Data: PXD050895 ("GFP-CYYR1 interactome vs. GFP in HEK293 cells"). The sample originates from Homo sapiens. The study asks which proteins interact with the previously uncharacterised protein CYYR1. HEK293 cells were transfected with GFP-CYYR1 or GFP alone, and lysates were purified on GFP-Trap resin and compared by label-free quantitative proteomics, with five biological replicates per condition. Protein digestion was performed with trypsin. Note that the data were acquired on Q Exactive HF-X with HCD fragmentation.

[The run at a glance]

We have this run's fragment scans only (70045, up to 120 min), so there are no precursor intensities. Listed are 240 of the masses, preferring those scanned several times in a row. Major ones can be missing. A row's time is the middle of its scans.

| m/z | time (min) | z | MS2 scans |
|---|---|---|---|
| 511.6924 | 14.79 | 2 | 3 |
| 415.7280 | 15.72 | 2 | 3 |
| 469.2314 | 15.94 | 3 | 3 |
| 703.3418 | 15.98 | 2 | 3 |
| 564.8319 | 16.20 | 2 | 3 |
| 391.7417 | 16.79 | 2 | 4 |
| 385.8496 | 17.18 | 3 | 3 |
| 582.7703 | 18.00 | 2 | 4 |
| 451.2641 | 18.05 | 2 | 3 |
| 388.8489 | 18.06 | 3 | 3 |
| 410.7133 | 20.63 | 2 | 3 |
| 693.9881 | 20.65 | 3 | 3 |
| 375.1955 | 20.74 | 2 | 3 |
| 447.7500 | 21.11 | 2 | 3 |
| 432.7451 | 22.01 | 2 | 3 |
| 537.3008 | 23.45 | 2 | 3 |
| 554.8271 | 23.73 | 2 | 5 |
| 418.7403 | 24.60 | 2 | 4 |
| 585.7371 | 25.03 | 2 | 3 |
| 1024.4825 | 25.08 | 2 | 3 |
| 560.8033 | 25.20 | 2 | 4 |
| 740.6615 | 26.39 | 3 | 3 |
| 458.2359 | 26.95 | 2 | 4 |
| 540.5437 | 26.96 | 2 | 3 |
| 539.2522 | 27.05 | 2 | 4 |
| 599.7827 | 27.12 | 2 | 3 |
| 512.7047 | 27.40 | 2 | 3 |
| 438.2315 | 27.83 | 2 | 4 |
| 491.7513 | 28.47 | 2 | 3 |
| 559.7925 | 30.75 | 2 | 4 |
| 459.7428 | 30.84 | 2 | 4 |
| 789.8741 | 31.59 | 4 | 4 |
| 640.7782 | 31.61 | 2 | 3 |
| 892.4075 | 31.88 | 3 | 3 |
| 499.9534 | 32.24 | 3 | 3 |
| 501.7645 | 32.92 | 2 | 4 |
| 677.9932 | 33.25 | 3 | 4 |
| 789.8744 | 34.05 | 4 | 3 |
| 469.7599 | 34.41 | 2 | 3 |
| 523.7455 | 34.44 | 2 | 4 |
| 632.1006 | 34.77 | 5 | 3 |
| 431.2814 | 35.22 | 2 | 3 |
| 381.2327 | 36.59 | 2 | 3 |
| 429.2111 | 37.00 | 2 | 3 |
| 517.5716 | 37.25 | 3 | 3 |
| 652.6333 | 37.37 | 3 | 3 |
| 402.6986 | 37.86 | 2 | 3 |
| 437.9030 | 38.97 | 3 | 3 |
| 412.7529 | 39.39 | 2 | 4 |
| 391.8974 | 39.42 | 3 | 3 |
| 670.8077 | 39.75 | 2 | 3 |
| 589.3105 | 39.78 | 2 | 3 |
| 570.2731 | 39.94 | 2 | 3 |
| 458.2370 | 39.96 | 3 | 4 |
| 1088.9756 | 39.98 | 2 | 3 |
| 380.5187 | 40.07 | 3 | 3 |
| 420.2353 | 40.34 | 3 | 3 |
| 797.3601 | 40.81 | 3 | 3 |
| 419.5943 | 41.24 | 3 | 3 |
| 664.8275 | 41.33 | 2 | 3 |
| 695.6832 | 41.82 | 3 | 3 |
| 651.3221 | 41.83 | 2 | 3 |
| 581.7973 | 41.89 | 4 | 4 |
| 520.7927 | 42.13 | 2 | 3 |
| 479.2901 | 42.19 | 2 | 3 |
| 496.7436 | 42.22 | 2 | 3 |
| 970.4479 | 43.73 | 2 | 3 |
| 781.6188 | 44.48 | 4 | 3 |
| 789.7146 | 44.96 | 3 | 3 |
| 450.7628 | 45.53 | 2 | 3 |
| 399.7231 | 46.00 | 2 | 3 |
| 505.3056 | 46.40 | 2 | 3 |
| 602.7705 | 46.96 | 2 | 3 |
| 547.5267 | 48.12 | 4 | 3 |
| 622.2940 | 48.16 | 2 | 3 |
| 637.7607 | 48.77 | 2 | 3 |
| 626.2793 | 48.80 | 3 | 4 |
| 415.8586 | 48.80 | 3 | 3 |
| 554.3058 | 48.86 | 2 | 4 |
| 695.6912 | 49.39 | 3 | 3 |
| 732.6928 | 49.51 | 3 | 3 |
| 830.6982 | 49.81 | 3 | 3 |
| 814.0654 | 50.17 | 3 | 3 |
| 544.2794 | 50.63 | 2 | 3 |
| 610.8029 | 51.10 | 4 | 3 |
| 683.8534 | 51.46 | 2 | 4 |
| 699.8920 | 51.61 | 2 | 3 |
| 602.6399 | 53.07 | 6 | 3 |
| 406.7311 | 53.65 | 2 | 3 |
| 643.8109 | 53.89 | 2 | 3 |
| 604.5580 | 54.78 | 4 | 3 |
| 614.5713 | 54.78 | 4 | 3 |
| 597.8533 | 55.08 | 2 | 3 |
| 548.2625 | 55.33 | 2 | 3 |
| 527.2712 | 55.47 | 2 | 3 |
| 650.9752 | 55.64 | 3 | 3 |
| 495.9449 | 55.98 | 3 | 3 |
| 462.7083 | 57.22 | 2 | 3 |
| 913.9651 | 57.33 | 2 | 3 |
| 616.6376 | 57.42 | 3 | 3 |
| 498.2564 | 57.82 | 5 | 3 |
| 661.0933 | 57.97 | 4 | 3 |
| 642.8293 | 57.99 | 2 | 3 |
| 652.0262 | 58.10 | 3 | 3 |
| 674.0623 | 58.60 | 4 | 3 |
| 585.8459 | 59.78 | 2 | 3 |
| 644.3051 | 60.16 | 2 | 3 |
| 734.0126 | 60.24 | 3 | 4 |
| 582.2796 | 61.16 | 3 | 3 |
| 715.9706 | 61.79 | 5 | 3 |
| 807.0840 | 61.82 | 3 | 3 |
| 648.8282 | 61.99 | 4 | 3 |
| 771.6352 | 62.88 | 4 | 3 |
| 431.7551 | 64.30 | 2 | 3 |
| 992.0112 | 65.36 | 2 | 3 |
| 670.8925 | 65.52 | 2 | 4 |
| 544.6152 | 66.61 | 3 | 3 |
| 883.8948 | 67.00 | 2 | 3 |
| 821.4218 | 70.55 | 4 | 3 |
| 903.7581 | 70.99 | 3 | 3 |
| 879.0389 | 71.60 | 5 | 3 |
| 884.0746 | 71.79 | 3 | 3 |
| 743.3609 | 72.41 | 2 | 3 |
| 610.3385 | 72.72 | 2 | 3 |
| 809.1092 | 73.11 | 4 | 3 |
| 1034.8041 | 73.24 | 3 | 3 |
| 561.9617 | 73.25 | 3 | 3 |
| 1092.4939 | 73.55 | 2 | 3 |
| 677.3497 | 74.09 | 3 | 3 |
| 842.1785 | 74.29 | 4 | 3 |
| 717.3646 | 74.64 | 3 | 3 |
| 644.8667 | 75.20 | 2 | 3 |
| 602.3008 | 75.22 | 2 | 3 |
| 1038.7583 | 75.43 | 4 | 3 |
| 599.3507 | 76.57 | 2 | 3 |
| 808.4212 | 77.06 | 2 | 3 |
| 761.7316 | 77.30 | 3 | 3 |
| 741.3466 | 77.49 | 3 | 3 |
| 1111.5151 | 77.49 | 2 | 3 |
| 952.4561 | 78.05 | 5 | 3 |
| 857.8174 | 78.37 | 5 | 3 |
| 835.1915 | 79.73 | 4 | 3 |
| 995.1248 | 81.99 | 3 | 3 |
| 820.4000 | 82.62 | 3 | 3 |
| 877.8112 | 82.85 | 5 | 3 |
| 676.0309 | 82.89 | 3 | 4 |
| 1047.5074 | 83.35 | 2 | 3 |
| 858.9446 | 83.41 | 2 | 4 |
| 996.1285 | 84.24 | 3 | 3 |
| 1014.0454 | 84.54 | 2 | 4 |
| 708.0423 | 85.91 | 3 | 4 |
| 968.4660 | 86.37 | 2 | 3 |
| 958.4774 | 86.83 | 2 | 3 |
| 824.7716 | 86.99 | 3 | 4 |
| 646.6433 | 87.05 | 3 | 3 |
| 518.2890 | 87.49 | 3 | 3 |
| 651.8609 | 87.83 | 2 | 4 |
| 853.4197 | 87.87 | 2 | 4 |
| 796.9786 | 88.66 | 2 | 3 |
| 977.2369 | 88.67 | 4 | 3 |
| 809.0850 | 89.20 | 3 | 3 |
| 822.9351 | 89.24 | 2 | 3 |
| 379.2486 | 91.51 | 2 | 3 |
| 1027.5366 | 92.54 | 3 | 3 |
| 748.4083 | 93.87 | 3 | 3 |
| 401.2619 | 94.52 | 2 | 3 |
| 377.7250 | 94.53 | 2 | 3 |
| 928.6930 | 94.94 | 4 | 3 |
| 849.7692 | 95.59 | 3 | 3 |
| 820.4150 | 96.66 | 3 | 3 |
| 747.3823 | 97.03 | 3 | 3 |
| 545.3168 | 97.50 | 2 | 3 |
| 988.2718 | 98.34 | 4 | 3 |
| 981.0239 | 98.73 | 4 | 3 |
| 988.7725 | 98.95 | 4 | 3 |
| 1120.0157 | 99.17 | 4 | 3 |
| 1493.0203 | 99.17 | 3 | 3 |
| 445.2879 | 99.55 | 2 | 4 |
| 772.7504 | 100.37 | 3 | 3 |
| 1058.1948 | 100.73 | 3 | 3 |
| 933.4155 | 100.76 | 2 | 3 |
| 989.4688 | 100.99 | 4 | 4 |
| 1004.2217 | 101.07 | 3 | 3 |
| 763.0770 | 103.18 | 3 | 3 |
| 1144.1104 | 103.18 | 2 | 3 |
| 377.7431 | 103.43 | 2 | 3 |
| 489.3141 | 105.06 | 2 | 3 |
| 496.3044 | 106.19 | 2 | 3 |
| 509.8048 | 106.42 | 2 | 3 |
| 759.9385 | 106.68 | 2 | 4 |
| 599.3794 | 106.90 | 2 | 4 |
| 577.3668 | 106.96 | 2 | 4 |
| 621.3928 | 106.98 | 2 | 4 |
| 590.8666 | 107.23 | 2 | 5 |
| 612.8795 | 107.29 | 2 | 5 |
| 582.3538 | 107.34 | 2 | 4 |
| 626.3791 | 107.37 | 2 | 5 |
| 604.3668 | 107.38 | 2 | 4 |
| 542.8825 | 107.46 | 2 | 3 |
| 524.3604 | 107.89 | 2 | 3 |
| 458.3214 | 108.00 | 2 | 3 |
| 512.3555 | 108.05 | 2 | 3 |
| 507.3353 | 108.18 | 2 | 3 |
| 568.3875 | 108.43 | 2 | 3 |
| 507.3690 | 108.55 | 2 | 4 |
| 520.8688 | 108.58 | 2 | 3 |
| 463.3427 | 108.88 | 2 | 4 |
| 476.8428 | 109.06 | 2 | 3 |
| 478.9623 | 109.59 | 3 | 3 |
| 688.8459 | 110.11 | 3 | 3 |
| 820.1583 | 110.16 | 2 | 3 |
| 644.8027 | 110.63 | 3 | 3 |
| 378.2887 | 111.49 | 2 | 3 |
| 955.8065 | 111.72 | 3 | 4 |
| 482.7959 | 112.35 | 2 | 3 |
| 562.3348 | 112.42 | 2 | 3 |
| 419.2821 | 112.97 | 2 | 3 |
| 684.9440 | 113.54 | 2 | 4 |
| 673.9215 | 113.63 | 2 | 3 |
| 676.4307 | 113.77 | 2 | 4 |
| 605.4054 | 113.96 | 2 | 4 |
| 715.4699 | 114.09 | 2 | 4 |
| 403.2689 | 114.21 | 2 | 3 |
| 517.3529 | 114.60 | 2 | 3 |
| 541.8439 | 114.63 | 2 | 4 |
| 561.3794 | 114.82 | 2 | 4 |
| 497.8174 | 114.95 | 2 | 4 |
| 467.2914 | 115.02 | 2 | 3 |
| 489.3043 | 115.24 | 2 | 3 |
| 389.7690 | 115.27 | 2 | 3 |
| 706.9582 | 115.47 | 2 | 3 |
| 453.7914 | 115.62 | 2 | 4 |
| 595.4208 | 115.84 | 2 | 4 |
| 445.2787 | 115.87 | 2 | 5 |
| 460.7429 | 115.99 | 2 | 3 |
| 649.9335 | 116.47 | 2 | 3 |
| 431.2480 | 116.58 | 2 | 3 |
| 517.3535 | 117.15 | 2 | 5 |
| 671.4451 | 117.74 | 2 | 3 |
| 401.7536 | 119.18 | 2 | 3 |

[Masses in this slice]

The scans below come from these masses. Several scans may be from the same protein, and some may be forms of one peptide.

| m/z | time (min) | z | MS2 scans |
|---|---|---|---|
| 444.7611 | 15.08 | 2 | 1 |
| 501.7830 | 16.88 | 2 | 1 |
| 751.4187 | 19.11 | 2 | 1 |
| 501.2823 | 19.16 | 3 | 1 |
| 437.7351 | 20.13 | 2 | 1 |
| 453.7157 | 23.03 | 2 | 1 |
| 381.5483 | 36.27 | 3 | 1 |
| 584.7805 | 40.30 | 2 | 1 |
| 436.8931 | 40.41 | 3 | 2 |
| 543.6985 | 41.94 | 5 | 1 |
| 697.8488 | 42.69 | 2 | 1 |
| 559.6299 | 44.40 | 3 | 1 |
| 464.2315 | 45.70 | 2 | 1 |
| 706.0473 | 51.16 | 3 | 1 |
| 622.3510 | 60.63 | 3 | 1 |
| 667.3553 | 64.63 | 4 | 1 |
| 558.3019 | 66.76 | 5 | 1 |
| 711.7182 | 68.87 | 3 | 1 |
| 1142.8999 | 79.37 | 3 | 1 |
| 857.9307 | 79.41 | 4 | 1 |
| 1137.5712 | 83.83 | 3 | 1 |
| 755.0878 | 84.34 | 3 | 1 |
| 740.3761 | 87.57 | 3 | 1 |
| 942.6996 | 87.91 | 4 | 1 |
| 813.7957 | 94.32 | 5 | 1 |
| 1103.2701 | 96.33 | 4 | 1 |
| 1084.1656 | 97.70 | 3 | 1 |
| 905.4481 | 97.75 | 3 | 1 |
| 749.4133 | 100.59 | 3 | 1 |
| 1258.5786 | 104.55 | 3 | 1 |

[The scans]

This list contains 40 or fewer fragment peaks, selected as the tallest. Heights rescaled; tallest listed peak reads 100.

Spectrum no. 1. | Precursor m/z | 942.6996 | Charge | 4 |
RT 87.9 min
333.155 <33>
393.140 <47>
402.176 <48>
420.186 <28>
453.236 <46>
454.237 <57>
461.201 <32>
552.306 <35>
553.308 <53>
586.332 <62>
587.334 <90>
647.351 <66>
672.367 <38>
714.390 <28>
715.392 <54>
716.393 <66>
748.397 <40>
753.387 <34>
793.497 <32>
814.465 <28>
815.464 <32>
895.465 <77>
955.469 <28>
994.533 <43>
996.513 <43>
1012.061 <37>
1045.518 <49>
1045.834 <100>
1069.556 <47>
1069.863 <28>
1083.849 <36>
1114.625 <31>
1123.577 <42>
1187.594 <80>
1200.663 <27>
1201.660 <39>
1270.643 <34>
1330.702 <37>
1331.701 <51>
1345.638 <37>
Identified fragments: 647.351 [y5] | 748.397 [y6 +T] | 895.465 [y7 +F] | 994.533 [y8 +V] | 1123.577 [y9 +E] | 1270.643 [y10 +F] | 1187.594 [y20²⁺] | 1045.518 [y27³⁺] | 1083.849 [y28³⁺ +D] | 333.155 [b3 +AFN] | 420.186 [b4 +S] | 402.176 [b4-H2O] | 461.201 [int(DPTF)]
Proposed peptide: AFNSVDPTFDNSVPSKSEAKDNFFEVFTPVFER
Confidence: fairly high
Alternative assignments: none in contention

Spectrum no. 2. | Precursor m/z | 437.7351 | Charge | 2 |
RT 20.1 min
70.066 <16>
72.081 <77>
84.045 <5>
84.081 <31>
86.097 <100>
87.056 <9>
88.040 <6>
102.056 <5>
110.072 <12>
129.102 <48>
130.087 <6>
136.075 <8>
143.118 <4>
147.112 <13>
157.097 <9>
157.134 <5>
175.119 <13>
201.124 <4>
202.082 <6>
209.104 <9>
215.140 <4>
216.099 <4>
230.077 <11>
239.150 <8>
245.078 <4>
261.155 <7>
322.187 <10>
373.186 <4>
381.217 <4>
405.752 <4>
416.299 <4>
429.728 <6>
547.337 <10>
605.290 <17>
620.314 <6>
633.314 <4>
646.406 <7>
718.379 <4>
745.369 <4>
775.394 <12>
Identified fragments: 147.112 [y1 +K] | 261.155 [y2 +N] | 605.290 [y5 +SQE] | 718.379 [y6 +I] | 775.394 [y7 +G] | 157.097 [b2 +VG] | 130.087 [y1-NH3] | 129.102 [a2] | 201.124 [int(IS)] | 216.099 [int(SQ)] | 72.081 [immonium V] | 84.045 [immonium E-H2O] | 84.081 [immonium K-NH3] | 86.097 [immonium L/I] | 87.056 [immonium N] | 102.056 [immonium E]
Proposed peptide: VGISQENK
Confidence: high
Alternative assignments: none in contention

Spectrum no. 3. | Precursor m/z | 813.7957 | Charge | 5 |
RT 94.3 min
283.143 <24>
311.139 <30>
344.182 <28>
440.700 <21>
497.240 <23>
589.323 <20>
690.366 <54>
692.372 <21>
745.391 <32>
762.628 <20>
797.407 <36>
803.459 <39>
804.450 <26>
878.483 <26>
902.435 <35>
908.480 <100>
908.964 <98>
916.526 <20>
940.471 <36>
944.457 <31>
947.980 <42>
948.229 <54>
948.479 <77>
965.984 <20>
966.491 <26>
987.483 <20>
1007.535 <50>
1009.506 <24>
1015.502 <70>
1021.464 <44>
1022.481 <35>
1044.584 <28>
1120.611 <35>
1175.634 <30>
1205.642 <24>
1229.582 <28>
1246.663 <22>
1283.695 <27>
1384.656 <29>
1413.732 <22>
Identified fragments: 589.323 [y5] | 690.366 [y6 +T] | 803.459 [y7 +L] | 916.526 [y8 +L] | 1044.584 [y9 +Q] | 1175.634 [y10 +M] | 1246.663 [y11 +A] | 692.372 [y12²⁺ +H] | 908.480 [y16²⁺] | 965.984 [y17²⁺ +D] | 902.435 [y24³⁺] | 1015.502 [y27³⁺ +PEL] | 1021.464 [b8] | 745.391 [int(PENKYL)] | 966.491 [y17²⁺ isotope]
Proposed peptide: M(ox)EPENKYLPELMAEKDSLDPSFTHAMQLLTAEIEK
Confidence: fairly high
Alternative assignments: none in contention

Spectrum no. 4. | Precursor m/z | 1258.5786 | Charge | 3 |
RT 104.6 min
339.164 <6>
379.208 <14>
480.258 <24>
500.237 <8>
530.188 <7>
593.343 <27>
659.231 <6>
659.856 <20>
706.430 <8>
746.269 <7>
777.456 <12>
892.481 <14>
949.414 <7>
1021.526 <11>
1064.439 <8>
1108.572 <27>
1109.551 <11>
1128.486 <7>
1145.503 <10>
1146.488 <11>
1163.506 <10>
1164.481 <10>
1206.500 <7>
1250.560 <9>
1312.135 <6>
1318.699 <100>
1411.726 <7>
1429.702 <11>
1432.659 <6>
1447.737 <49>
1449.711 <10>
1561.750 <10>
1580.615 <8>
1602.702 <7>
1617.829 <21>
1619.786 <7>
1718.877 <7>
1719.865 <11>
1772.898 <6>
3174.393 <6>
Identified fragments: 379.208 [y3 +GFR] | 480.258 [y4 +T] | 593.343 [y5 +I] | 706.430 [y6 +I] | 777.456 [y7 +A] | 892.481 [y8 +D] | 1021.526 [y9 +E] | 1108.572 [y10 +S] | 1318.699 [y12 +PL] | 659.856 [y12²⁺] | 1447.737 [y13 +E] | 1617.829 [y15 +GI] | 1718.877 [y16 +T] | 949.414 [b9] | 1064.439 [b10 +D] | 1163.506 [b11 +V] | 1250.560 [b12 +S] | 500.237 [b5-H2O] | 1145.503 [b11-H2O] | 1146.488 [b11-NH3] | 530.188 [int(PDVCD)] | 659.231 [int(PDVCDE)]
Proposed peptide: TSESITSNEDVSPDVCDEFTGIEPLSEDAIITGFR
Confidence: fairly high
Alternative assignments: none in contention

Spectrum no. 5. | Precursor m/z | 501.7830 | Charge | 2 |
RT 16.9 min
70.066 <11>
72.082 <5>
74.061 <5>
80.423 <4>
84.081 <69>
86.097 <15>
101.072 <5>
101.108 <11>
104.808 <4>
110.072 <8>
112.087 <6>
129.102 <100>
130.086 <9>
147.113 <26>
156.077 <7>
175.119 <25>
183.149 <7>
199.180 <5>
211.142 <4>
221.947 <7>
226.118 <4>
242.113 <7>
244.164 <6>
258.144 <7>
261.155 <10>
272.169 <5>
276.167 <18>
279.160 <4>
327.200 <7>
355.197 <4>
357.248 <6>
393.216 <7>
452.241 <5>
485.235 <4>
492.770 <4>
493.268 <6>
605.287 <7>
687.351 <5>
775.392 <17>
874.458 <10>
Relative to scan 2, this peptide measures about 128.10 Da heavier. The peaks in common include that scan's y1, y2, y5 and y7.
Identified fragments: 147.113 [y1 +K] | 261.155 [y2 +N] | 605.287 [y5 +SQE] | 775.392 [y7 +GI] | 874.458 [y8 +V] | 129.102 [y1-H2O] | 130.086 [y1-NH3] | 211.142 [b2-NH3] | 101.108 [a1] | 492.770 [p-H2O²⁺] | 493.268 [p-NH3²⁺] | 258.144 [int(GIS)] | 72.082 [immonium V] | 84.081 [immonium K-NH3] | 86.097 [immonium L/I] | 101.072 [immonium Q]
Proposed peptide: KVGISQENK
Confidence: high
Alternative assignments: none in contention

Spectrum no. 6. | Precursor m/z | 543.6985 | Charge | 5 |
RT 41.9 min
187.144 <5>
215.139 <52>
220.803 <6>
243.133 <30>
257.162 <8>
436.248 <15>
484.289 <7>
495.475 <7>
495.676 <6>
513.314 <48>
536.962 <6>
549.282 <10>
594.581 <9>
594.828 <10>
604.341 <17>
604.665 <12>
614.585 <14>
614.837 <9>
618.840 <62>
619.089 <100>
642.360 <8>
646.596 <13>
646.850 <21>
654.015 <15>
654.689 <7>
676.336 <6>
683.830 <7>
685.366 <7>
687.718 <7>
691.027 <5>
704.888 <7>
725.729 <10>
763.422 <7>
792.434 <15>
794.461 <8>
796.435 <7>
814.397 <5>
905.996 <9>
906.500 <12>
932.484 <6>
Identified fragments: 513.314 [y4] | 257.162 [y4²⁺] | 685.366 [y6 +GD] | 905.996 [y16²⁺] | 604.341 [y16³⁺] | 687.718 [y18³⁺ +HI] | 725.729 [y19³⁺ +N] | 763.422 [y20³⁺ +I] | 792.434 [y21³⁺ +S] | 243.133 [b2 +IE] | 215.139 [a2] | 549.282 [int(PSINH)] | 906.500 [y16²⁺ isotope]
Proposed peptide: IEPSINHILSTRKPGKEEGDPLQR
Confidence: fairly high
Alternative assignments: none in contention

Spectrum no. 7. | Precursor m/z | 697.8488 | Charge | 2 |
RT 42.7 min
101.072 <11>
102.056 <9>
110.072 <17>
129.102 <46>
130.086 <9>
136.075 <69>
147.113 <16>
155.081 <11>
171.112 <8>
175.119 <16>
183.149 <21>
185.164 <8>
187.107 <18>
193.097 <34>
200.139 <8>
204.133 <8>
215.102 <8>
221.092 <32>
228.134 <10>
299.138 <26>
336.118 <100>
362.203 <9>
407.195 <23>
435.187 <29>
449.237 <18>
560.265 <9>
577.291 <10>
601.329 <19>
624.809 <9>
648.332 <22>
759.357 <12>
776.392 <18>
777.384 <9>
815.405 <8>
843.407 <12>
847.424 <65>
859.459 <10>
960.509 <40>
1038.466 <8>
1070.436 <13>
Identified fragments: 147.113 [y1 +K] | 204.133 [y2 +G] | 362.203 [y4 +GT] | 449.237 [y5 +S] | 577.291 [y6 +Q] | 648.332 [y7 +A] | 776.392 [y8 +Q] | 847.424 [y9 +A] | 960.509 [y10 +I] | 221.092 [b2 +GY] | 336.118 [b3 +D] | 435.187 [b4 +V] | 129.102 [y1-H2O] | 130.086 [y1-NH3] | 187.107 [y2-NH3] | 560.265 [y6-NH3] | 759.357 [y8-NH3] | 193.097 [a2] | 407.195 [a4] | 215.102 [int(DV)] | 101.072 [immonium Q] | 136.075 [immonium Y]
Proposed peptide: GYDVIAQAQSGTGK
Confidence: high
Alternative assignments: none in contention

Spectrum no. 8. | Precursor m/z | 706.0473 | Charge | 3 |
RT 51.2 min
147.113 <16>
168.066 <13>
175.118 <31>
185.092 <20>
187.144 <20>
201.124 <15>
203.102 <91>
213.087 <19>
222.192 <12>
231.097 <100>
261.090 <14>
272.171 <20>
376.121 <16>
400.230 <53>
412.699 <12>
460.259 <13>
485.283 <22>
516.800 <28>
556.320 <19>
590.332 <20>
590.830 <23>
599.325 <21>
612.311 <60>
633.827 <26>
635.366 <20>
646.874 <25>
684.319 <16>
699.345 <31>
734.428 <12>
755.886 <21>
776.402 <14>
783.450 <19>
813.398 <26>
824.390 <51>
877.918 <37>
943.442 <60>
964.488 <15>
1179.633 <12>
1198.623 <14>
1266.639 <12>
Identified fragments: 175.118 [y1 +R] | 400.230 [y3 +PQ] | 612.311 [y5 +PD] | 824.390 [y7 +PD] | 412.699 [y7²⁺] | 460.259 [b9²⁺] | 516.800 [b10²⁺ +L] | 590.332 [b11²⁺ +F] | 646.874 [b12²⁺ +L] | 590.830 [b11²⁺ isotope]
Proposed peptide: KSPRPAGPQLFLPDPDPQR
Confidence: fairly high
Alternative assignments: none in contention

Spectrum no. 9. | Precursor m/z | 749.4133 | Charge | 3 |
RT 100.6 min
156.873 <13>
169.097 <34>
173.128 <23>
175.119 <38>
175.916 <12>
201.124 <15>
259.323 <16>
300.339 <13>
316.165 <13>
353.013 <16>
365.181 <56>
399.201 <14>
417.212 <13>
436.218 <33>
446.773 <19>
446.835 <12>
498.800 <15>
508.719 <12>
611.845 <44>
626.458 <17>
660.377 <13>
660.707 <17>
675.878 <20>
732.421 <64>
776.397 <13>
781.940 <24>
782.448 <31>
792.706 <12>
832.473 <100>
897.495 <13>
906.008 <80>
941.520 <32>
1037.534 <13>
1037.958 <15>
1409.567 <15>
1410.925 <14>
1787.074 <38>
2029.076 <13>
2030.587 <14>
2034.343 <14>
Identified fragments: 175.119 [y1 +R] | 498.800 [y9²⁺] | 611.845 [y11²⁺ +PE] | 675.878 [y12²⁺ +Q] | 732.421 [y13²⁺ +L] | 781.940 [y14²⁺ +V] | 832.473 [y15²⁺ +T] | 906.008 [y16²⁺ +F] | 941.520 [y17²⁺ +A] | 660.377 [y18³⁺ +P] | 365.181 [b4] | 436.218 [b5 +A] | 897.495 [y16-NH3²⁺] | 169.097 [int(PA)] | 173.128 [int(TV-CO)] | 201.124 [int(TV)] | 316.165 [int(PAF)] | 417.212 [int(PAFT)] | 660.707 [y18³⁺ isotope] | 782.448 [y14²⁺ isotope]
Proposed peptide: (pyro)-QGVPAFTVLQPEGPLAVLRDR
Confidence: fairly high
Alternative assignments: none in contention

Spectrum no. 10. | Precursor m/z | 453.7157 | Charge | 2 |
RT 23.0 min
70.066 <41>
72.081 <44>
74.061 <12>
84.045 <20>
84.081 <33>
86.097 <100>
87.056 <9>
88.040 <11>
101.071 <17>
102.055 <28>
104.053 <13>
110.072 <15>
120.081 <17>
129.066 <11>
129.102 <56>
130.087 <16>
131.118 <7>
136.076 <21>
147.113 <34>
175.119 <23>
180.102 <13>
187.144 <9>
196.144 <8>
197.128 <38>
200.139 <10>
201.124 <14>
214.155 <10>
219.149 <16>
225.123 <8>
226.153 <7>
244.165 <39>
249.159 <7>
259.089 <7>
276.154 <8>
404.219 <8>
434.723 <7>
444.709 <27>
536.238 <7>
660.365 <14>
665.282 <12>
Identified fragments: 147.113 [y1 +K] | 276.154 [y2 +E] | 536.238 [y4 +EM] | 665.282 [y5 +E] | 129.102 [y1-H2O] | 130.087 [y1-NH3] | 225.123 [b2-NH3] | 101.071 [a1] | 214.155 [a2] | 444.709 [p-H2O²⁺] | 84.045 [immonium E-H2O] | 84.081 [immonium K-NH3] | 86.097 [immonium L/I] | 102.055 [immonium E] | 104.053 [immonium M]
Proposed peptide: QIEEMEK
Confidence: fairly high
Alternative assignments: none in contention

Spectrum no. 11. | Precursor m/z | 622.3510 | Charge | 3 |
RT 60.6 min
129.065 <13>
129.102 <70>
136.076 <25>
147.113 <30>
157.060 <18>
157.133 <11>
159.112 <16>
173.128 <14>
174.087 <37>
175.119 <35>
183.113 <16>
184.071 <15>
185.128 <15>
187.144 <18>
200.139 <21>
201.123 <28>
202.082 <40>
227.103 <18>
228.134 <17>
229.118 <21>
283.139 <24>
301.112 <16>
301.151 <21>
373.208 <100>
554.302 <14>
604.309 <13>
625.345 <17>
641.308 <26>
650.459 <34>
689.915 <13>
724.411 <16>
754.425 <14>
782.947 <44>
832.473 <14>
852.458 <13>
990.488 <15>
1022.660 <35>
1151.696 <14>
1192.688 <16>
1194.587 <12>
Identified fragments: 147.113 [y1 +K] | 373.208 [y3 +PE] | 1022.660 [y9] | 1151.696 [y10 +E] | 689.915 [y12²⁺ +NI] | 782.947 [y14²⁺ +GE] | 832.473 [y15²⁺ +V] | 202.082 [b2 +NS] | 301.151 [b3 +V] | 129.102 [y1-H2O] | 184.071 [b2-H2O] | 283.139 [b3-H2O] | 174.087 [a2] | 200.139 [int(NI-CO)] | 227.103 [int(EP)] | 228.134 [int(NI)] | 301.112 [int(GEN)] | 650.459 [int(PVKILV)]
Proposed peptide: NSVGENIEPVKILVPEK
Confidence: fairly high
Alternative assignments: none in contention

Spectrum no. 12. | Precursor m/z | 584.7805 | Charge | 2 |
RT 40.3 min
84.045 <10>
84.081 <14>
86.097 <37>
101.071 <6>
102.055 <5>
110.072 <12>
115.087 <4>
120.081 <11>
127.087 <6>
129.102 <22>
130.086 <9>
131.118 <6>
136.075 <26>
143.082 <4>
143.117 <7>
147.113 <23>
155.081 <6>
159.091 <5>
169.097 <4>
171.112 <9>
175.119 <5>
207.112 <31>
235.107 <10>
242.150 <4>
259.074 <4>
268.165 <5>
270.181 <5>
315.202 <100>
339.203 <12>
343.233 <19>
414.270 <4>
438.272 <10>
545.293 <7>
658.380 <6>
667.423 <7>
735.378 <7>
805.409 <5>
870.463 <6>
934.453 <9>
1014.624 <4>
Identified fragments: 147.113 [y1 +K] | 343.233 [y3 +PV] | 545.293 [y5 +SD] | 658.380 [y6 +L] | 805.409 [y7 +M(ox)] | 934.453 [y8 +E] | 235.107 [b2 +AY] | 129.102 [y1-H2O] | 130.086 [y1-NH3] | 207.112 [a2] | 84.045 [immonium E-H2O] | 84.081 [immonium K-NH3] | 86.097 [immonium L/I] | 102.055 [immonium E] | 136.075 [immonium Y]
Proposed peptide: AYEM(ox)LSDPVK
Confidence: high
Alternative assignments: none in contention

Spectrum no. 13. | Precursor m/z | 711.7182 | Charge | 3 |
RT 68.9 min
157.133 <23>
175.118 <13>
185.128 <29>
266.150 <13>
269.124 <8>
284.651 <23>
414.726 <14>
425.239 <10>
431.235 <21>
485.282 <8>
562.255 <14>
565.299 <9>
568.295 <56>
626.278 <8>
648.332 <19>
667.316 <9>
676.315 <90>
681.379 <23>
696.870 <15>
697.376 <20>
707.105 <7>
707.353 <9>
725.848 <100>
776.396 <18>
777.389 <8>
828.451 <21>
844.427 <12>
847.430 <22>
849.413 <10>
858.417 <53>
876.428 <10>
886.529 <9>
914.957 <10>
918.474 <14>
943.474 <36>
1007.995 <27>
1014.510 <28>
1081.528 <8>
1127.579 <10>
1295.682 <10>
Identified fragments: 648.332 [y7] | 776.396 [y8 +Q] | 847.430 [y9 +A] | 918.474 [y18²⁺] | 185.128 [b2 +AI] | 157.133 [a2]
Proposed peptide: AILPCIKGYDVIAQAQSGTGK
Confidence: low
Alternative assignments: AIIPCIKGYDVIAQAQSGTGK (low)
The sequence fits with Ile and with Leu.
Probable second peptide in the scan: ERPQDRPEDLDVPPALADFIHQQR [z=4] - 175.118 [y1] | 431.235 [y3] | 568.295 [y4] | 681.379 [y5] | 828.451 [y6] | 943.474 [y7] | 1014.510 [y8] | 1295.682 [y11]

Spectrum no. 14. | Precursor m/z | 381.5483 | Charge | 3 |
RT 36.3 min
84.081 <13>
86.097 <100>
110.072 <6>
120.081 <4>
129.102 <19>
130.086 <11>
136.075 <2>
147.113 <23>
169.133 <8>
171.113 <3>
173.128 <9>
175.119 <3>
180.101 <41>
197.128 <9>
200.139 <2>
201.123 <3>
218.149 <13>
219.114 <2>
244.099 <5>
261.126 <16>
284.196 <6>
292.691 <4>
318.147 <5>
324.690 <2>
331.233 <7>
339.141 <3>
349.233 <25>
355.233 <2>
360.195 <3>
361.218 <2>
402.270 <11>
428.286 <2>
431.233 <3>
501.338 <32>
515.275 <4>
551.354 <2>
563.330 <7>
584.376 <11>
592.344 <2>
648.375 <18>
Identified fragments: 147.113 [y1 +K] | 331.233 [y3 +AL] | 592.344 [y5 +FN] | 515.275 [y9²⁺] | 201.123 [b2 +LS] | 129.102 [y1-H2O] | 130.086 [y1-NH3] | 173.128 [a2] | 339.141 [int(SNH)] | 84.081 [immonium K-NH3] | 86.097 [immonium L/I] | 110.072 [immonium H] | 120.081 [immonium F]
Proposed peptide: LSNHVFNALK
Confidence: fairly high
Alternative assignments: none in contention
Probable second peptide in the scan: LM(ox)VALAK [z=2] - 218.149 [y2] | 261.126 [b2] | 360.195 [b3] | 402.270 [y4] | 431.233 [b4] | 501.338 [y5] | 648.375 [y6]

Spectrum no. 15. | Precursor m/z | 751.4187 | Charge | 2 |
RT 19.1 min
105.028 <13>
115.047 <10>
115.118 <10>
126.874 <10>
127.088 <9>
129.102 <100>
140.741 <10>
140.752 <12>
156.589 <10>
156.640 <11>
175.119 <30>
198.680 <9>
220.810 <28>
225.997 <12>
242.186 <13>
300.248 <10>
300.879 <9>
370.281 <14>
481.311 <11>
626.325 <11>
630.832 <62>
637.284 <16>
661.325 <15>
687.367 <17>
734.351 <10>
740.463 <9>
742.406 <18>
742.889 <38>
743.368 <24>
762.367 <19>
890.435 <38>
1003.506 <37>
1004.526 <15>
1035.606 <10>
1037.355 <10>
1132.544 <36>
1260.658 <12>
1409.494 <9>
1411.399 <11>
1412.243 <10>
Identified fragments: 175.119 [y1 +R] | 661.325 [y5] | 762.367 [y6 +T] | 890.435 [y7 +Q] | 1003.506 [y8 +I] | 1132.544 [y9 +E] | 1260.658 [y10 +K] | 630.832 [y10²⁺] | 687.367 [y11²⁺ +L] | 242.186 [b2 +KL] | 370.281 [b3 +K] | 740.463 [b6 +EIQ] | 481.311 [b4-H2O] | 742.406 [p-H2O²⁺]
Proposed peptide: KLKEIQTTQQER
Confidence: high
Alternative assignments: none in contention

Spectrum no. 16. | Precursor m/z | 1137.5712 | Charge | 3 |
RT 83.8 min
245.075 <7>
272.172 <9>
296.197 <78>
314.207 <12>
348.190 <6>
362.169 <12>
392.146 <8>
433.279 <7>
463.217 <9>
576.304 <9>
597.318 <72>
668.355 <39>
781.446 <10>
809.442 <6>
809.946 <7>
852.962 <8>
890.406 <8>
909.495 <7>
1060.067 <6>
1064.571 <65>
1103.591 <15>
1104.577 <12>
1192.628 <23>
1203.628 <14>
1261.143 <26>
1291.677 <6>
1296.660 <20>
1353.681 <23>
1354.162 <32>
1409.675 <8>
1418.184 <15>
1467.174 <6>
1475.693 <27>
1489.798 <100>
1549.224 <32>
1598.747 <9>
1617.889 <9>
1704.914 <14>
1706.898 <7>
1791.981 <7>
Identified fragments: 272.172 [y2 +PR] | 597.318 [y5 +PPM] | 668.355 [y6 +A] | 781.446 [y7 +I] | 1064.571 [y9 +PW] | 1192.628 [y10 +Q] | 1291.677 [y11 +V] | 1489.798 [y13 +PT] | 1617.889 [y14 +K] | 809.442 [y14²⁺] | 1704.914 [y15 +S] | 852.962 [y15²⁺] | 909.495 [y16²⁺ +L] | 1060.067 [y19²⁺ +TAE] | 1103.591 [y20²⁺ +S] | 1203.628 [y22²⁺ +EA] | 1261.143 [y23²⁺ +D] | 1296.660 [y24²⁺ +A] | 1353.681 [y25²⁺ +N] | 1418.184 [y26²⁺ +E] | 1475.693 [y27²⁺ +D] | 314.207 [b3 +ITV] | 576.304 [b5 +FD] | 1409.675 [y26-NH3²⁺] | 296.197 [b3-H2O] | 245.075 [int(DE)] | 348.190 [int(TVF)] | 362.169 [int(VFD)] | 392.146 [int(FDE)] | 463.217 [int(TVFD)] | 809.946 [y14²⁺ isotope]
Proposed peptide: ITVFDENADEASTAELSKPTVQPWIAPPMPR
Confidence: high
Alternative assignments: none in contention

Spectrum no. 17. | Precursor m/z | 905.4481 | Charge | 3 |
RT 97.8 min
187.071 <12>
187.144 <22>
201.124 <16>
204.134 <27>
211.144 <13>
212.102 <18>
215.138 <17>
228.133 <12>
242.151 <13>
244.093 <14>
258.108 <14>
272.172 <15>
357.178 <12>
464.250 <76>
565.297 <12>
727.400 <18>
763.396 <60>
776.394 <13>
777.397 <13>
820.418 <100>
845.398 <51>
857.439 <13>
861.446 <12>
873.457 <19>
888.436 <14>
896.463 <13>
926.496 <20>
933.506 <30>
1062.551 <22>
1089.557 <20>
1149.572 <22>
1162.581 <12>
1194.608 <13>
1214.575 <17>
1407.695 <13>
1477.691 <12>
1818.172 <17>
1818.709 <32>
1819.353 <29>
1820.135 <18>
Identified fragments: 204.134 [y2 +GK] | 464.250 [y4 +PY] | 565.297 [y5 +T] | 763.396 [y7 +PT] | 820.418 [y8 +G] | 933.506 [y9 +L] | 1062.551 [y10 +E] | 1149.572 [y11 +S] | 201.124 [b2 +VT] | 727.400 [b7] | 926.496 [b9 +AQ] | 1089.557 [b10 +Y] | 187.071 [int(GE)] | 258.108 [int(ADA)] | 357.178 [int(GPTT)]
Proposed peptide: VTNGELLAQYM(ox)ADAASELGPTTPYGK picked at isotope +1
Confidence: fairly high
Alternative assignments: none in contention

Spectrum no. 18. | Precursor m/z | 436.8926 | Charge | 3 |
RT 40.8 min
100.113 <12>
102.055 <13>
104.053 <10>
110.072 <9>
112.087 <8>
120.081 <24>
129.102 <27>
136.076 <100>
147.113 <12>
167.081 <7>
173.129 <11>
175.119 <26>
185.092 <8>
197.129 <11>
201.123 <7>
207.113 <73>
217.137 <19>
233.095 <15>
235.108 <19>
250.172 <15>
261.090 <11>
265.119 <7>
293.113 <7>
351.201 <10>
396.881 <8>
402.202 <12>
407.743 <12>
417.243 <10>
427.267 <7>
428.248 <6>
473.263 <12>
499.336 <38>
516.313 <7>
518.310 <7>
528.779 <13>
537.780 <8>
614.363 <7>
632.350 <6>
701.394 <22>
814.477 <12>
Identified fragments: 175.119 [y1 +R] | 499.336 [y4 +PVK] | 250.172 [y4²⁺] | 614.363 [y5 +D] | 701.394 [y6 +S] | 351.201 [y6²⁺] | 814.477 [y7 +L] | 407.743 [y7²⁺] | 473.263 [y8²⁺ +M] | 537.780 [y9²⁺ +E] | 235.108 [b2 +AY] | 528.779 [y9-H2O²⁺] | 207.113 [a2] | 173.129 [int(LS-CO)] | 197.129 [int(PV)] | 201.123 [int(LS)] | 233.095 [int(EM-CO)] | 261.090 [int(EM)] | 265.119 [int(YE-CO)] | 293.113 [int(YE)] | 102.055 [immonium E] | 104.053 [immonium M] | 112.087 [immonium R-NH3] | 136.076 [immonium Y]
Proposed peptide: AYEMLSDPVKR
Confidence: high
Alternative assignments: none in contention

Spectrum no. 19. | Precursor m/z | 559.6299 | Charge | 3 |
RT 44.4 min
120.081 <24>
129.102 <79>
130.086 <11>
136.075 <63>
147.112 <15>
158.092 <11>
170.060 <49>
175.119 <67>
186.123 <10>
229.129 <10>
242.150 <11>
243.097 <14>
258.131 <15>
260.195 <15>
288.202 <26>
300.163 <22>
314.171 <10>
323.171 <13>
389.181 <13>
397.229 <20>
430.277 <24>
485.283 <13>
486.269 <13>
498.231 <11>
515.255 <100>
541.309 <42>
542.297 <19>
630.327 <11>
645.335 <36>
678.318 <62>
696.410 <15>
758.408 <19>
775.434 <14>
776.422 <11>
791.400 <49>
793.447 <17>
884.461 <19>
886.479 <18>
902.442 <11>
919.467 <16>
Identified fragments: 175.119 [y1 +R] | 515.255 [y4 +PNE] | 258.131 [y4²⁺] | 678.318 [y5 +Y] | 791.400 [y6 +I] | 919.467 [y7 +Q] | 645.335 [b6] | 323.171 [b6²⁺] | 758.408 [b7 +L] | 886.479 [b8 +Q] | 158.092 [y1-NH3] | 498.231 [y4-NH3] | 902.442 [y7-NH3] | 120.081 [b3-H2O²⁺] | 186.123 [int(GK)] | 242.150 [int(QL)] | 389.181 [int(PYQ)] | 630.327 [int(PYQLQ)] | 136.075 [immonium Y]
Proposed peptide: AGKPYQLQIYPNER
Confidence: fairly high
Alternative assignments: none in contention

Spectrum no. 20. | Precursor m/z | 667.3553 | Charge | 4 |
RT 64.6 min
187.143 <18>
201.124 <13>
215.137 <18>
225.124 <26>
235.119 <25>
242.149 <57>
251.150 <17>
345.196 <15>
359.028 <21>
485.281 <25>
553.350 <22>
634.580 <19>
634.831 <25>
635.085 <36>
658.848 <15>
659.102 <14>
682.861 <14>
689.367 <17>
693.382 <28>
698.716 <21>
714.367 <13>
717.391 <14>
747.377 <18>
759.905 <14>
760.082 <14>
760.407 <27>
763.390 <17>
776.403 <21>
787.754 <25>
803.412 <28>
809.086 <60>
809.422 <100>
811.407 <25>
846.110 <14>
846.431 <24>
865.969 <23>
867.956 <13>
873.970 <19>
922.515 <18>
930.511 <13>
Identified fragments: 345.196 [y5²⁺] | 759.905 [y13²⁺] | 809.422 [y14²⁺ +V] | 865.969 [y15²⁺ +I] | 922.515 [y16²⁺ +I] | 693.382 [y18³⁺ +PH] | 760.082 [y20³⁺ +EA] | 809.086 [y21³⁺ +M(ox)] | 242.149 [b2 +LQ] | 225.124 [b2-NH3]
Proposed peptide: LQM(ox)EAPHIIVGTPGRVFDMLNRR
Confidence: fairly high
Alternative assignments: none in contention

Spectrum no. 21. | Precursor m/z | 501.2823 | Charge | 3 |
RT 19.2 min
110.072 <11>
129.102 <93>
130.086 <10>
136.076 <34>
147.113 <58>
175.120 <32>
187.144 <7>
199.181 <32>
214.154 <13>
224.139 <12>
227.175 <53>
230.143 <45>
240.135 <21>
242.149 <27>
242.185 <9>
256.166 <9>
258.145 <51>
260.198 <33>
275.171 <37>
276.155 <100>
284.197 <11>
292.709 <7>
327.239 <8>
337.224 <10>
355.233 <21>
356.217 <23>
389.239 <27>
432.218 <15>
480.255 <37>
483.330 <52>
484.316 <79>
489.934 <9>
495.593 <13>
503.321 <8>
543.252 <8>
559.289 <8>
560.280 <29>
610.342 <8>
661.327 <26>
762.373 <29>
Same neutral mass as scan 15, at another charge and at about the same time. The peaks in common include scan 15's b2, y1, y5 and y6.
Identified fragments: 175.120 [y1 +R] | 432.218 [y3 +QE] | 560.280 [y4 +Q] | 661.327 [y5 +T] | 762.373 [y6 +T] | 242.185 [b2 +KL] | 543.252 [y4-NH3]
Proposed peptide: KLKEIQTTQQER
Confidence: fairly high
Alternative assignments: none in contention

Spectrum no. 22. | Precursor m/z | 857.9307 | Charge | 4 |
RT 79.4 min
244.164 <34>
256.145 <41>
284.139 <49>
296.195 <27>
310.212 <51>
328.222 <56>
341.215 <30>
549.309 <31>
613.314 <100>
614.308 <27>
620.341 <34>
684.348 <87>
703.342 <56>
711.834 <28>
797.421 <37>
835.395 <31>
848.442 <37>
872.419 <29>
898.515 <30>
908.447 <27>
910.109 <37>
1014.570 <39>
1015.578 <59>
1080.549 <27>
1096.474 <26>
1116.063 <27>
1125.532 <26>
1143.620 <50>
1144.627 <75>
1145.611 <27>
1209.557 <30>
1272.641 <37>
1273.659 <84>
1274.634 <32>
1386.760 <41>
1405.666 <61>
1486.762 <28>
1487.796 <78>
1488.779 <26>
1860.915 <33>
Identified fragments: 613.314 [y5] | 684.348 [y6 +A] | 797.421 [y7 +I] | 1080.549 [y9 +PW] | 1144.627 [y10-CH4SO] | 1487.796 [y13-H2O] | 1488.779 [y13-NH3] | 296.195 [b3-H2O] | 872.419 [b8-H2O]
Proposed peptide: ITVFDENADEASTAELSKPTVQPWIAPPM(ox)PR picked at isotope +2
Confidence: low
Alternative assignments: none in contention

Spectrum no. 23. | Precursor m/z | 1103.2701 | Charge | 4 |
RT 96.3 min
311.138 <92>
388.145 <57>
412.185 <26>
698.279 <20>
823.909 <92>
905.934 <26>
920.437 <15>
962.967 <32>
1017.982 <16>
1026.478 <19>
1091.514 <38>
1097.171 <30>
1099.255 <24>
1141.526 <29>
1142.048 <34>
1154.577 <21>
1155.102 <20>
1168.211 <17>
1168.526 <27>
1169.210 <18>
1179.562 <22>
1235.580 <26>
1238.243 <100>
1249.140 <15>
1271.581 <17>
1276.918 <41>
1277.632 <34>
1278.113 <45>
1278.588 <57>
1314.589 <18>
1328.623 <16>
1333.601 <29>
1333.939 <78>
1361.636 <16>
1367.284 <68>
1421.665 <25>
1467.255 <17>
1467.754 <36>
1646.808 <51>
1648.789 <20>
Identified fragments: 1179.562 [y10] | 1646.808 [y15] | 823.909 [y15²⁺] | 1026.478 [y18²⁺ +QNY] | 1141.526 [y20²⁺ +TE] | 1278.113 [y22²⁺ +SW] | 1168.211 [y29³⁺] | 1238.243 [y31³⁺ +PL] | 1333.601 [y34³⁺ +GND] | 1367.284 [y35³⁺ +T] | 1421.665 [y36³⁺ +Y] | 311.138 [b2 +FY] | 412.185 [b3 +T] | 698.279 [b6 +GND] | 1017.982 [y18-NH3²⁺] | 388.145 [int(TGND)] | 1333.939 [y34³⁺ isotope]
Proposed peptide: FYTGNDPLDVWDRYISWTEQNYPQGGKESNMSTLLER
Confidence: fairly high
Alternative assignments: none in contention

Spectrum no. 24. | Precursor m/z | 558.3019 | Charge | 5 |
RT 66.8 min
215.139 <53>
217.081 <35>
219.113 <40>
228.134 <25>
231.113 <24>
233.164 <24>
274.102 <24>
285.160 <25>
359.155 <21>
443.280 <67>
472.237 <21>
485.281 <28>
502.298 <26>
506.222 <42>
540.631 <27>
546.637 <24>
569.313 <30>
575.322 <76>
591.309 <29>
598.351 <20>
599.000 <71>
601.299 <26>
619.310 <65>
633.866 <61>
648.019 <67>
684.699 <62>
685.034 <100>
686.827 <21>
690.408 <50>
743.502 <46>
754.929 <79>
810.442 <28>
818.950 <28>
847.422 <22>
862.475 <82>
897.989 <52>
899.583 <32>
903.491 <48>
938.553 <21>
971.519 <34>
Identified fragments: no ion series assigned
Proposed peptide: none found

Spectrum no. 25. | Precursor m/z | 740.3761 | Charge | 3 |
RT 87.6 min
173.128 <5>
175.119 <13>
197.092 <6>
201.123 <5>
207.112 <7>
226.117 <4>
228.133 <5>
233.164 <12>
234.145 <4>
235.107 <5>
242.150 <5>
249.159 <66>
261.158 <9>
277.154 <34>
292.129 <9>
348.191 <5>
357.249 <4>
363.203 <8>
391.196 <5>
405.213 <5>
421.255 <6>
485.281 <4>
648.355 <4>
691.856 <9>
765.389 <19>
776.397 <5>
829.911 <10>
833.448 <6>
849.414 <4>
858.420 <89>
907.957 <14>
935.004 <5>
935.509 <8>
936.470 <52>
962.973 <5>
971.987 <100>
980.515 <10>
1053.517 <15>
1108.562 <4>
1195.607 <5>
Identified fragments: 175.119 [y1 +R] | 421.255 [y3 +VF] | 691.856 [y11²⁺] | 765.389 [y12²⁺ +F] | 829.911 [y13²⁺ +E] | 858.420 [y14²⁺ +G] | 907.957 [y15²⁺ +V] | 936.470 [y16²⁺ +G] | 971.987 [y17²⁺ +A] | 1053.517 [y18²⁺ +Y] | 277.154 [b2 +IY] | 348.191 [b3 +A] | 405.213 [b4 +G] | 849.414 [y14-H2O²⁺] | 962.973 [y17-H2O²⁺] | 249.159 [a2] | 207.112 [int(YA-CO)] | 228.133 [int(AGV)] | 235.107 [int(YA)] | 292.129 [int(YAG)] | 391.196 [int(YAGV)]
Proposed peptide: IYAGVGEFSFEEIRAEVFR
Confidence: high
Alternative assignments: none in contention

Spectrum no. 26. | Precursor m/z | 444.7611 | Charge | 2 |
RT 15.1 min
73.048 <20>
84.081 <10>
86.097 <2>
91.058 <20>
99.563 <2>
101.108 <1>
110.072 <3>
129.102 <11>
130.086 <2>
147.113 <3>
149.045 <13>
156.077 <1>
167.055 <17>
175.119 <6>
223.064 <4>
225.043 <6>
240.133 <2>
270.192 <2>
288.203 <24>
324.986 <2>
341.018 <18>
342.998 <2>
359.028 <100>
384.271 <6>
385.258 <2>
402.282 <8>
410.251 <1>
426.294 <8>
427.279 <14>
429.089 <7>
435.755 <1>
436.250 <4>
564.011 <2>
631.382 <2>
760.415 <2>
Identified fragments: 147.113 [y1 +K] | 631.382 [y5] | 760.415 [y6 +E] | 129.102 [y1-H2O] | 130.086 [y1-NH3] | 240.133 [b2-H2O] | 101.108 [a1] | 435.755 [p-H2O²⁺] | 436.250 [p-NH3²⁺] | 84.081 [immonium K-NH3] | 86.097 [immonium L/I]
Proposed peptide: KEKDIQK
Confidence: fairly high
Alternative assignments: none in contention

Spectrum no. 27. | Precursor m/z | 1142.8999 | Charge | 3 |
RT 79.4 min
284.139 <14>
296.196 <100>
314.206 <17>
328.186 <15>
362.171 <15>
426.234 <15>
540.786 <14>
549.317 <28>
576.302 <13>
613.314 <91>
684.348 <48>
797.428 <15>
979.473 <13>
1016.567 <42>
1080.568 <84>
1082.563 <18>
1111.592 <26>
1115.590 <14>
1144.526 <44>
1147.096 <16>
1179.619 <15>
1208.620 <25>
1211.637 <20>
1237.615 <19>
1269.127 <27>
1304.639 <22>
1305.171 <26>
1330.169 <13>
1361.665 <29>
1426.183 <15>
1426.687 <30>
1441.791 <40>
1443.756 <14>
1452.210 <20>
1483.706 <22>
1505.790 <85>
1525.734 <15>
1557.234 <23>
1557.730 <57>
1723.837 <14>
Compared with scan 16, the neutral mass is about 15.99 Da heavier. Recurring here: scan 16's b3 and b5. Shifted by that mass: scan 16's y5 to 613.314, y6 to 684.348, y7 to 797.428, y9 to 1080.568, y10 to 1208.620.
Identified fragments: 613.314 [y5] | 684.348 [y6 +A] | 797.428 [y7 +I] | 1080.568 [y9 +PW] | 540.786 [y9²⁺] | 1208.620 [y10 +Q] | 1505.790 [y13 +PTV] | 1111.592 [y20²⁺] | 1147.096 [y21²⁺ +A] | 1211.637 [y22²⁺ +E] | 1269.127 [y23²⁺ +D] | 1304.639 [y24²⁺ +A] | 1361.665 [y25²⁺ +N] | 1426.183 [y26²⁺ +E] | 1483.706 [y27²⁺ +D] | 1557.234 [y28²⁺ +F] | 314.206 [b3 +ITV] | 576.302 [b5 +FD] | 549.317 [y5-CH4SO] | 1016.567 [y9-CH4SO] | 1441.791 [y13-CH4SO] | 1179.619 [y22-CH4SO²⁺] | 296.196 [b3-H2O] | 284.139 [int(PW)] | 362.171 [int(VFD)] | 426.234 [int(PTVQ)] | 1426.687 [y26²⁺ isotope] | 1557.730 [y28²⁺ isotope]
Proposed peptide: ITVFDENADEASTAELSKPTVQPWIAPPM(ox)PR
Confidence: high
Alternative assignments: none in contention

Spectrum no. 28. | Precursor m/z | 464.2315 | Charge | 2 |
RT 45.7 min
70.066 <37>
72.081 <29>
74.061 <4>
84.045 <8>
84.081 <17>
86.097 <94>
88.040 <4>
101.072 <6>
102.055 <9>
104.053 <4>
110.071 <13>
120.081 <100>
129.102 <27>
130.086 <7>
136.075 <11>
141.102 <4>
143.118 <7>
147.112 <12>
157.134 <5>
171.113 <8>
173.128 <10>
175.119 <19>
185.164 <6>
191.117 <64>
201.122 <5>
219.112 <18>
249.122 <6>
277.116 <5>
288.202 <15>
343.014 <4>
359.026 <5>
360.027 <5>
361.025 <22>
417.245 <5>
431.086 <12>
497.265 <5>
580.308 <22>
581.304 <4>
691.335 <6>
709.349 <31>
Identified fragments: 175.119 [y1 +R] | 288.202 [y2 +I] | 417.245 [y3 +E] | 580.308 [y4 +Y] | 709.349 [y5 +E] | 219.112 [b2 +AF] | 691.335 [y5-H2O] | 191.117 [a2] | 249.122 [int(FE-CO)] | 277.116 [int(FE)] | 84.045 [immonium E-H2O] | 86.097 [immonium L/I] | 102.055 [immonium E] | 120.081 [immonium F] | 136.075 [immonium Y]
Proposed peptide: AFEYEIR
Confidence: high
Alternative assignments: none in contention

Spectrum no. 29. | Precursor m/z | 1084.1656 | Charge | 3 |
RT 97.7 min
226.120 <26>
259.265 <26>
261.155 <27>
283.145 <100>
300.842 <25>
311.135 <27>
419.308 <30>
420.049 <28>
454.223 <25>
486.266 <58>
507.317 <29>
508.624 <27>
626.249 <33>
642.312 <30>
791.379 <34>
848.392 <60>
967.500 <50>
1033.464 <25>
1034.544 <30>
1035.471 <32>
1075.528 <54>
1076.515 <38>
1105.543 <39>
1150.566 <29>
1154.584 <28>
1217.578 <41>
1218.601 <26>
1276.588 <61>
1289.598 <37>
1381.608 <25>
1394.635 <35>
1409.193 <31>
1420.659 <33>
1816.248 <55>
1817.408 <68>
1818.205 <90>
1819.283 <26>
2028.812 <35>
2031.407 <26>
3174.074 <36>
Identified fragments: 261.155 [y3 +GGK] | 486.266 [y5 +PQ] | 1394.635 [y12] | 311.135 [b2 +FY] | 1289.598 [y11-H2O] | 283.145 [a2]
Proposed peptide: FYTGNDPLDVWDRYISWTEQNYPQGGK picked at isotope +1
Confidence: low
Alternative assignments: FYTGN(deam)DPLDVWDRYISWTEQNYPQGGK (very low)
The 1 Da shift has two readings: isotope or deamidation.

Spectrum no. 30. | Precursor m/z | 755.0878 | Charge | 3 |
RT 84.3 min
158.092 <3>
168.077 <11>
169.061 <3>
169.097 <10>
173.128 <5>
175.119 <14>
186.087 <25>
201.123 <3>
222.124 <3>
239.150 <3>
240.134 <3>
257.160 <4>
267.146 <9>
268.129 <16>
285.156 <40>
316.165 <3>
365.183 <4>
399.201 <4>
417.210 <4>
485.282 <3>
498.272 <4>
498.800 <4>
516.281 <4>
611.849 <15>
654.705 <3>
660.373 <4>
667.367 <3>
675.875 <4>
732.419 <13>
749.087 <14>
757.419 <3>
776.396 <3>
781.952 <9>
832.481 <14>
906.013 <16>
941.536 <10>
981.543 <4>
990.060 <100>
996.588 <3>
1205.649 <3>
Against scan 9, the neutral mass is about 17.02 Da heavier. The peaks in common include that scan's y11²⁺, y12²⁺, y13²⁺, y14²⁺, y15²⁺, y16²⁺, y17²⁺ and y18³⁺.
Identified fragments: 175.119 [y1 +R] | 996.588 [y9] | 498.800 [y9²⁺] | 611.849 [y11²⁺ +PE] | 675.875 [y12²⁺ +Q] | 732.419 [y13²⁺ +L] | 781.952 [y14²⁺ +V] | 832.481 [y15²⁺ +T] | 906.013 [y16²⁺ +F] | 941.536 [y17²⁺ +A] | 990.060 [y18²⁺ +P] | 660.373 [y18³⁺] | 186.087 [b2 +QG] | 285.156 [b3 +V] | 1205.649 [y11-NH3] | 667.367 [y12-NH3²⁺] | 981.543 [y18-NH3²⁺] | 168.077 [b2-H2O] | 169.061 [b2-NH3] | 267.146 [b3-H2O] | 268.129 [b3-NH3] | 365.183 [b4-NH3] | 158.092 [a2] | 257.160 [a3] | 749.087 [p-H2O³⁺] | 169.097 [int(PA)] | 173.128 [int(TV-CO)] | 201.123 [int(TV)] | 316.165 [int(PAF)] | 417.210 [int(PAFT)] | 516.281 [int(PAFTV)]
Proposed peptide: QGVPAFTVLQPEGPLAVLRDR
Confidence: high
Alternative assignments: none in contention

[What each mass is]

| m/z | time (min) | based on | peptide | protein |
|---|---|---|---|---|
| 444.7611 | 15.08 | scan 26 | KEKDIQK | DNAJC2 (or a close relative) |
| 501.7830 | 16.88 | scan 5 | KVGISQENK | PSME3IP1 |
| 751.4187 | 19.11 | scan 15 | KLKEIQTTQQER | BUB1B |
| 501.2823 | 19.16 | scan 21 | KLKEIQTTQQER | BUB1B |
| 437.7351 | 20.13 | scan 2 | VGISQENK | PSME3IP1 |
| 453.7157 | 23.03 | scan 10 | QIEEMEK | BUB1B |
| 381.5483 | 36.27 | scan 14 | LSNHVFNALK | RIOK3 |
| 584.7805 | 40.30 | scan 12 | AYEM(ox)LSDPVK | DNAJC2 |
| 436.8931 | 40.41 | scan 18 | AYEMLSDPVKR | DNAJC2 |
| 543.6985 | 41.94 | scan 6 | IEPSINHILSTRKPGKEEGDPLQR | BUB1B |
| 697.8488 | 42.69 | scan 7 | GYDVIAQAQSGTGK | EIF4A1 (or a close relative) |
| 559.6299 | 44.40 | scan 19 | AGKPYQLQIYPNER | DPP9 |
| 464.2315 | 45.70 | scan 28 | AFEYEIR | BUB1B |
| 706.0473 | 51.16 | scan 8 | KSPRPAGPQLFLPDPDPQR | PAXX |
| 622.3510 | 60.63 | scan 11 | NSVGENIEPVKILVPEK | PMS1 |
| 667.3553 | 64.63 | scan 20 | LQM(ox)EAPHIIVGTPGRVFDMLNRR | EIF4A1 |
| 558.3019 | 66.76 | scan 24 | unassigned | - |
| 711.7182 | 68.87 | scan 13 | AILPCIKGYDVIAQAQSGTGK (I or L uncertain) | EIF4A1 (or a close relative) |
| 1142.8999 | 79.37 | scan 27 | ITVFDENADEASTAELSKPTVQPWIAPPM(ox)PR | BUB1B |
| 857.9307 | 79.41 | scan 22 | ITVFDENADEASTAELSKPTVQPWIAPPM(ox)PR picked at isotope +2 (uncertain) | BUB1B, if the peptide is right |
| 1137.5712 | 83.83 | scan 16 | ITVFDENADEASTAELSKPTVQPWIAPPMPR | BUB1B |
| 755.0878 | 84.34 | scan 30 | QGVPAFTVLQPEGPLAVLRDR | FPGS |
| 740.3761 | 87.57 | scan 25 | IYAGVGEFSFEEIRAEVFR | BUB1B |
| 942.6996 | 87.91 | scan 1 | AFNSVDPTFDNSVPSKSEAKDNFFEVFTPVFER | DNAJC2 |
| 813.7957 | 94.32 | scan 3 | M(ox)EPENKYLPELMAEKDSLDPSFTHAMQLLTAEIEK | KHDRBS1 |
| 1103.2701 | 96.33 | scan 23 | FYTGNDPLDVWDRYISWTEQNYPQGGKESNMSTLLER | BUB1B |
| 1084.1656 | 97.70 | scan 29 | FYTGNDPLDVWDRYISWTEQNYPQGGK picked at isotope +1 (only a guess) | BUB1B, if the peptide is right |
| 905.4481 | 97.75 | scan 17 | VTNGELLAQYM(ox)ADAASELGPTTPYGK picked at isotope +1 | SH3GLB2 |
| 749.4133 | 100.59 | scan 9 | (pyro)-QGVPAFTVLQPEGPLAVLRDR | FPGS |
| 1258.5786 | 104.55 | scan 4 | TSESITSNEDVSPDVCDEFTGIEPLSEDAIITGFR | BUB1B |

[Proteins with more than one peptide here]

- Scans 1, 12, 18 and 26: 4 peptides of DnaJ homolog subfamily C member 2 (DNAJC2, Q99543). These scans cover residues 144-154, 156-188 and 340-346 of its 621 residues. 1 of the peptides could also come from a close relative.
- Scans 2 and 5: 2 peptides of PSME3-interacting protein (PSME3IP1, Q9GZU8). These scans cover residues 121-129 of its 254 residues.
- Scans 4, 6, 10, 15, 16, 21, 23, 25, 27 and 28: 8 peptides of Mitotic checkpoint serine/threonine-protein kinase BUB1 beta (BUB1B, O60566). These scans cover residues 61-104, 272-302, 358-381, 403-421, 445-463 and 563-597 of its 1050 residues. Scans 22 and 29 may belong here too.
- Scans 7, 13 and 20: 3 peptides of Eukaryotic initiation factor 4A-I (EIF4A1, P60842). These scans cover residues 62-82 and 147-169 of its 406 residues. 2 of the peptides could also come from a close relative.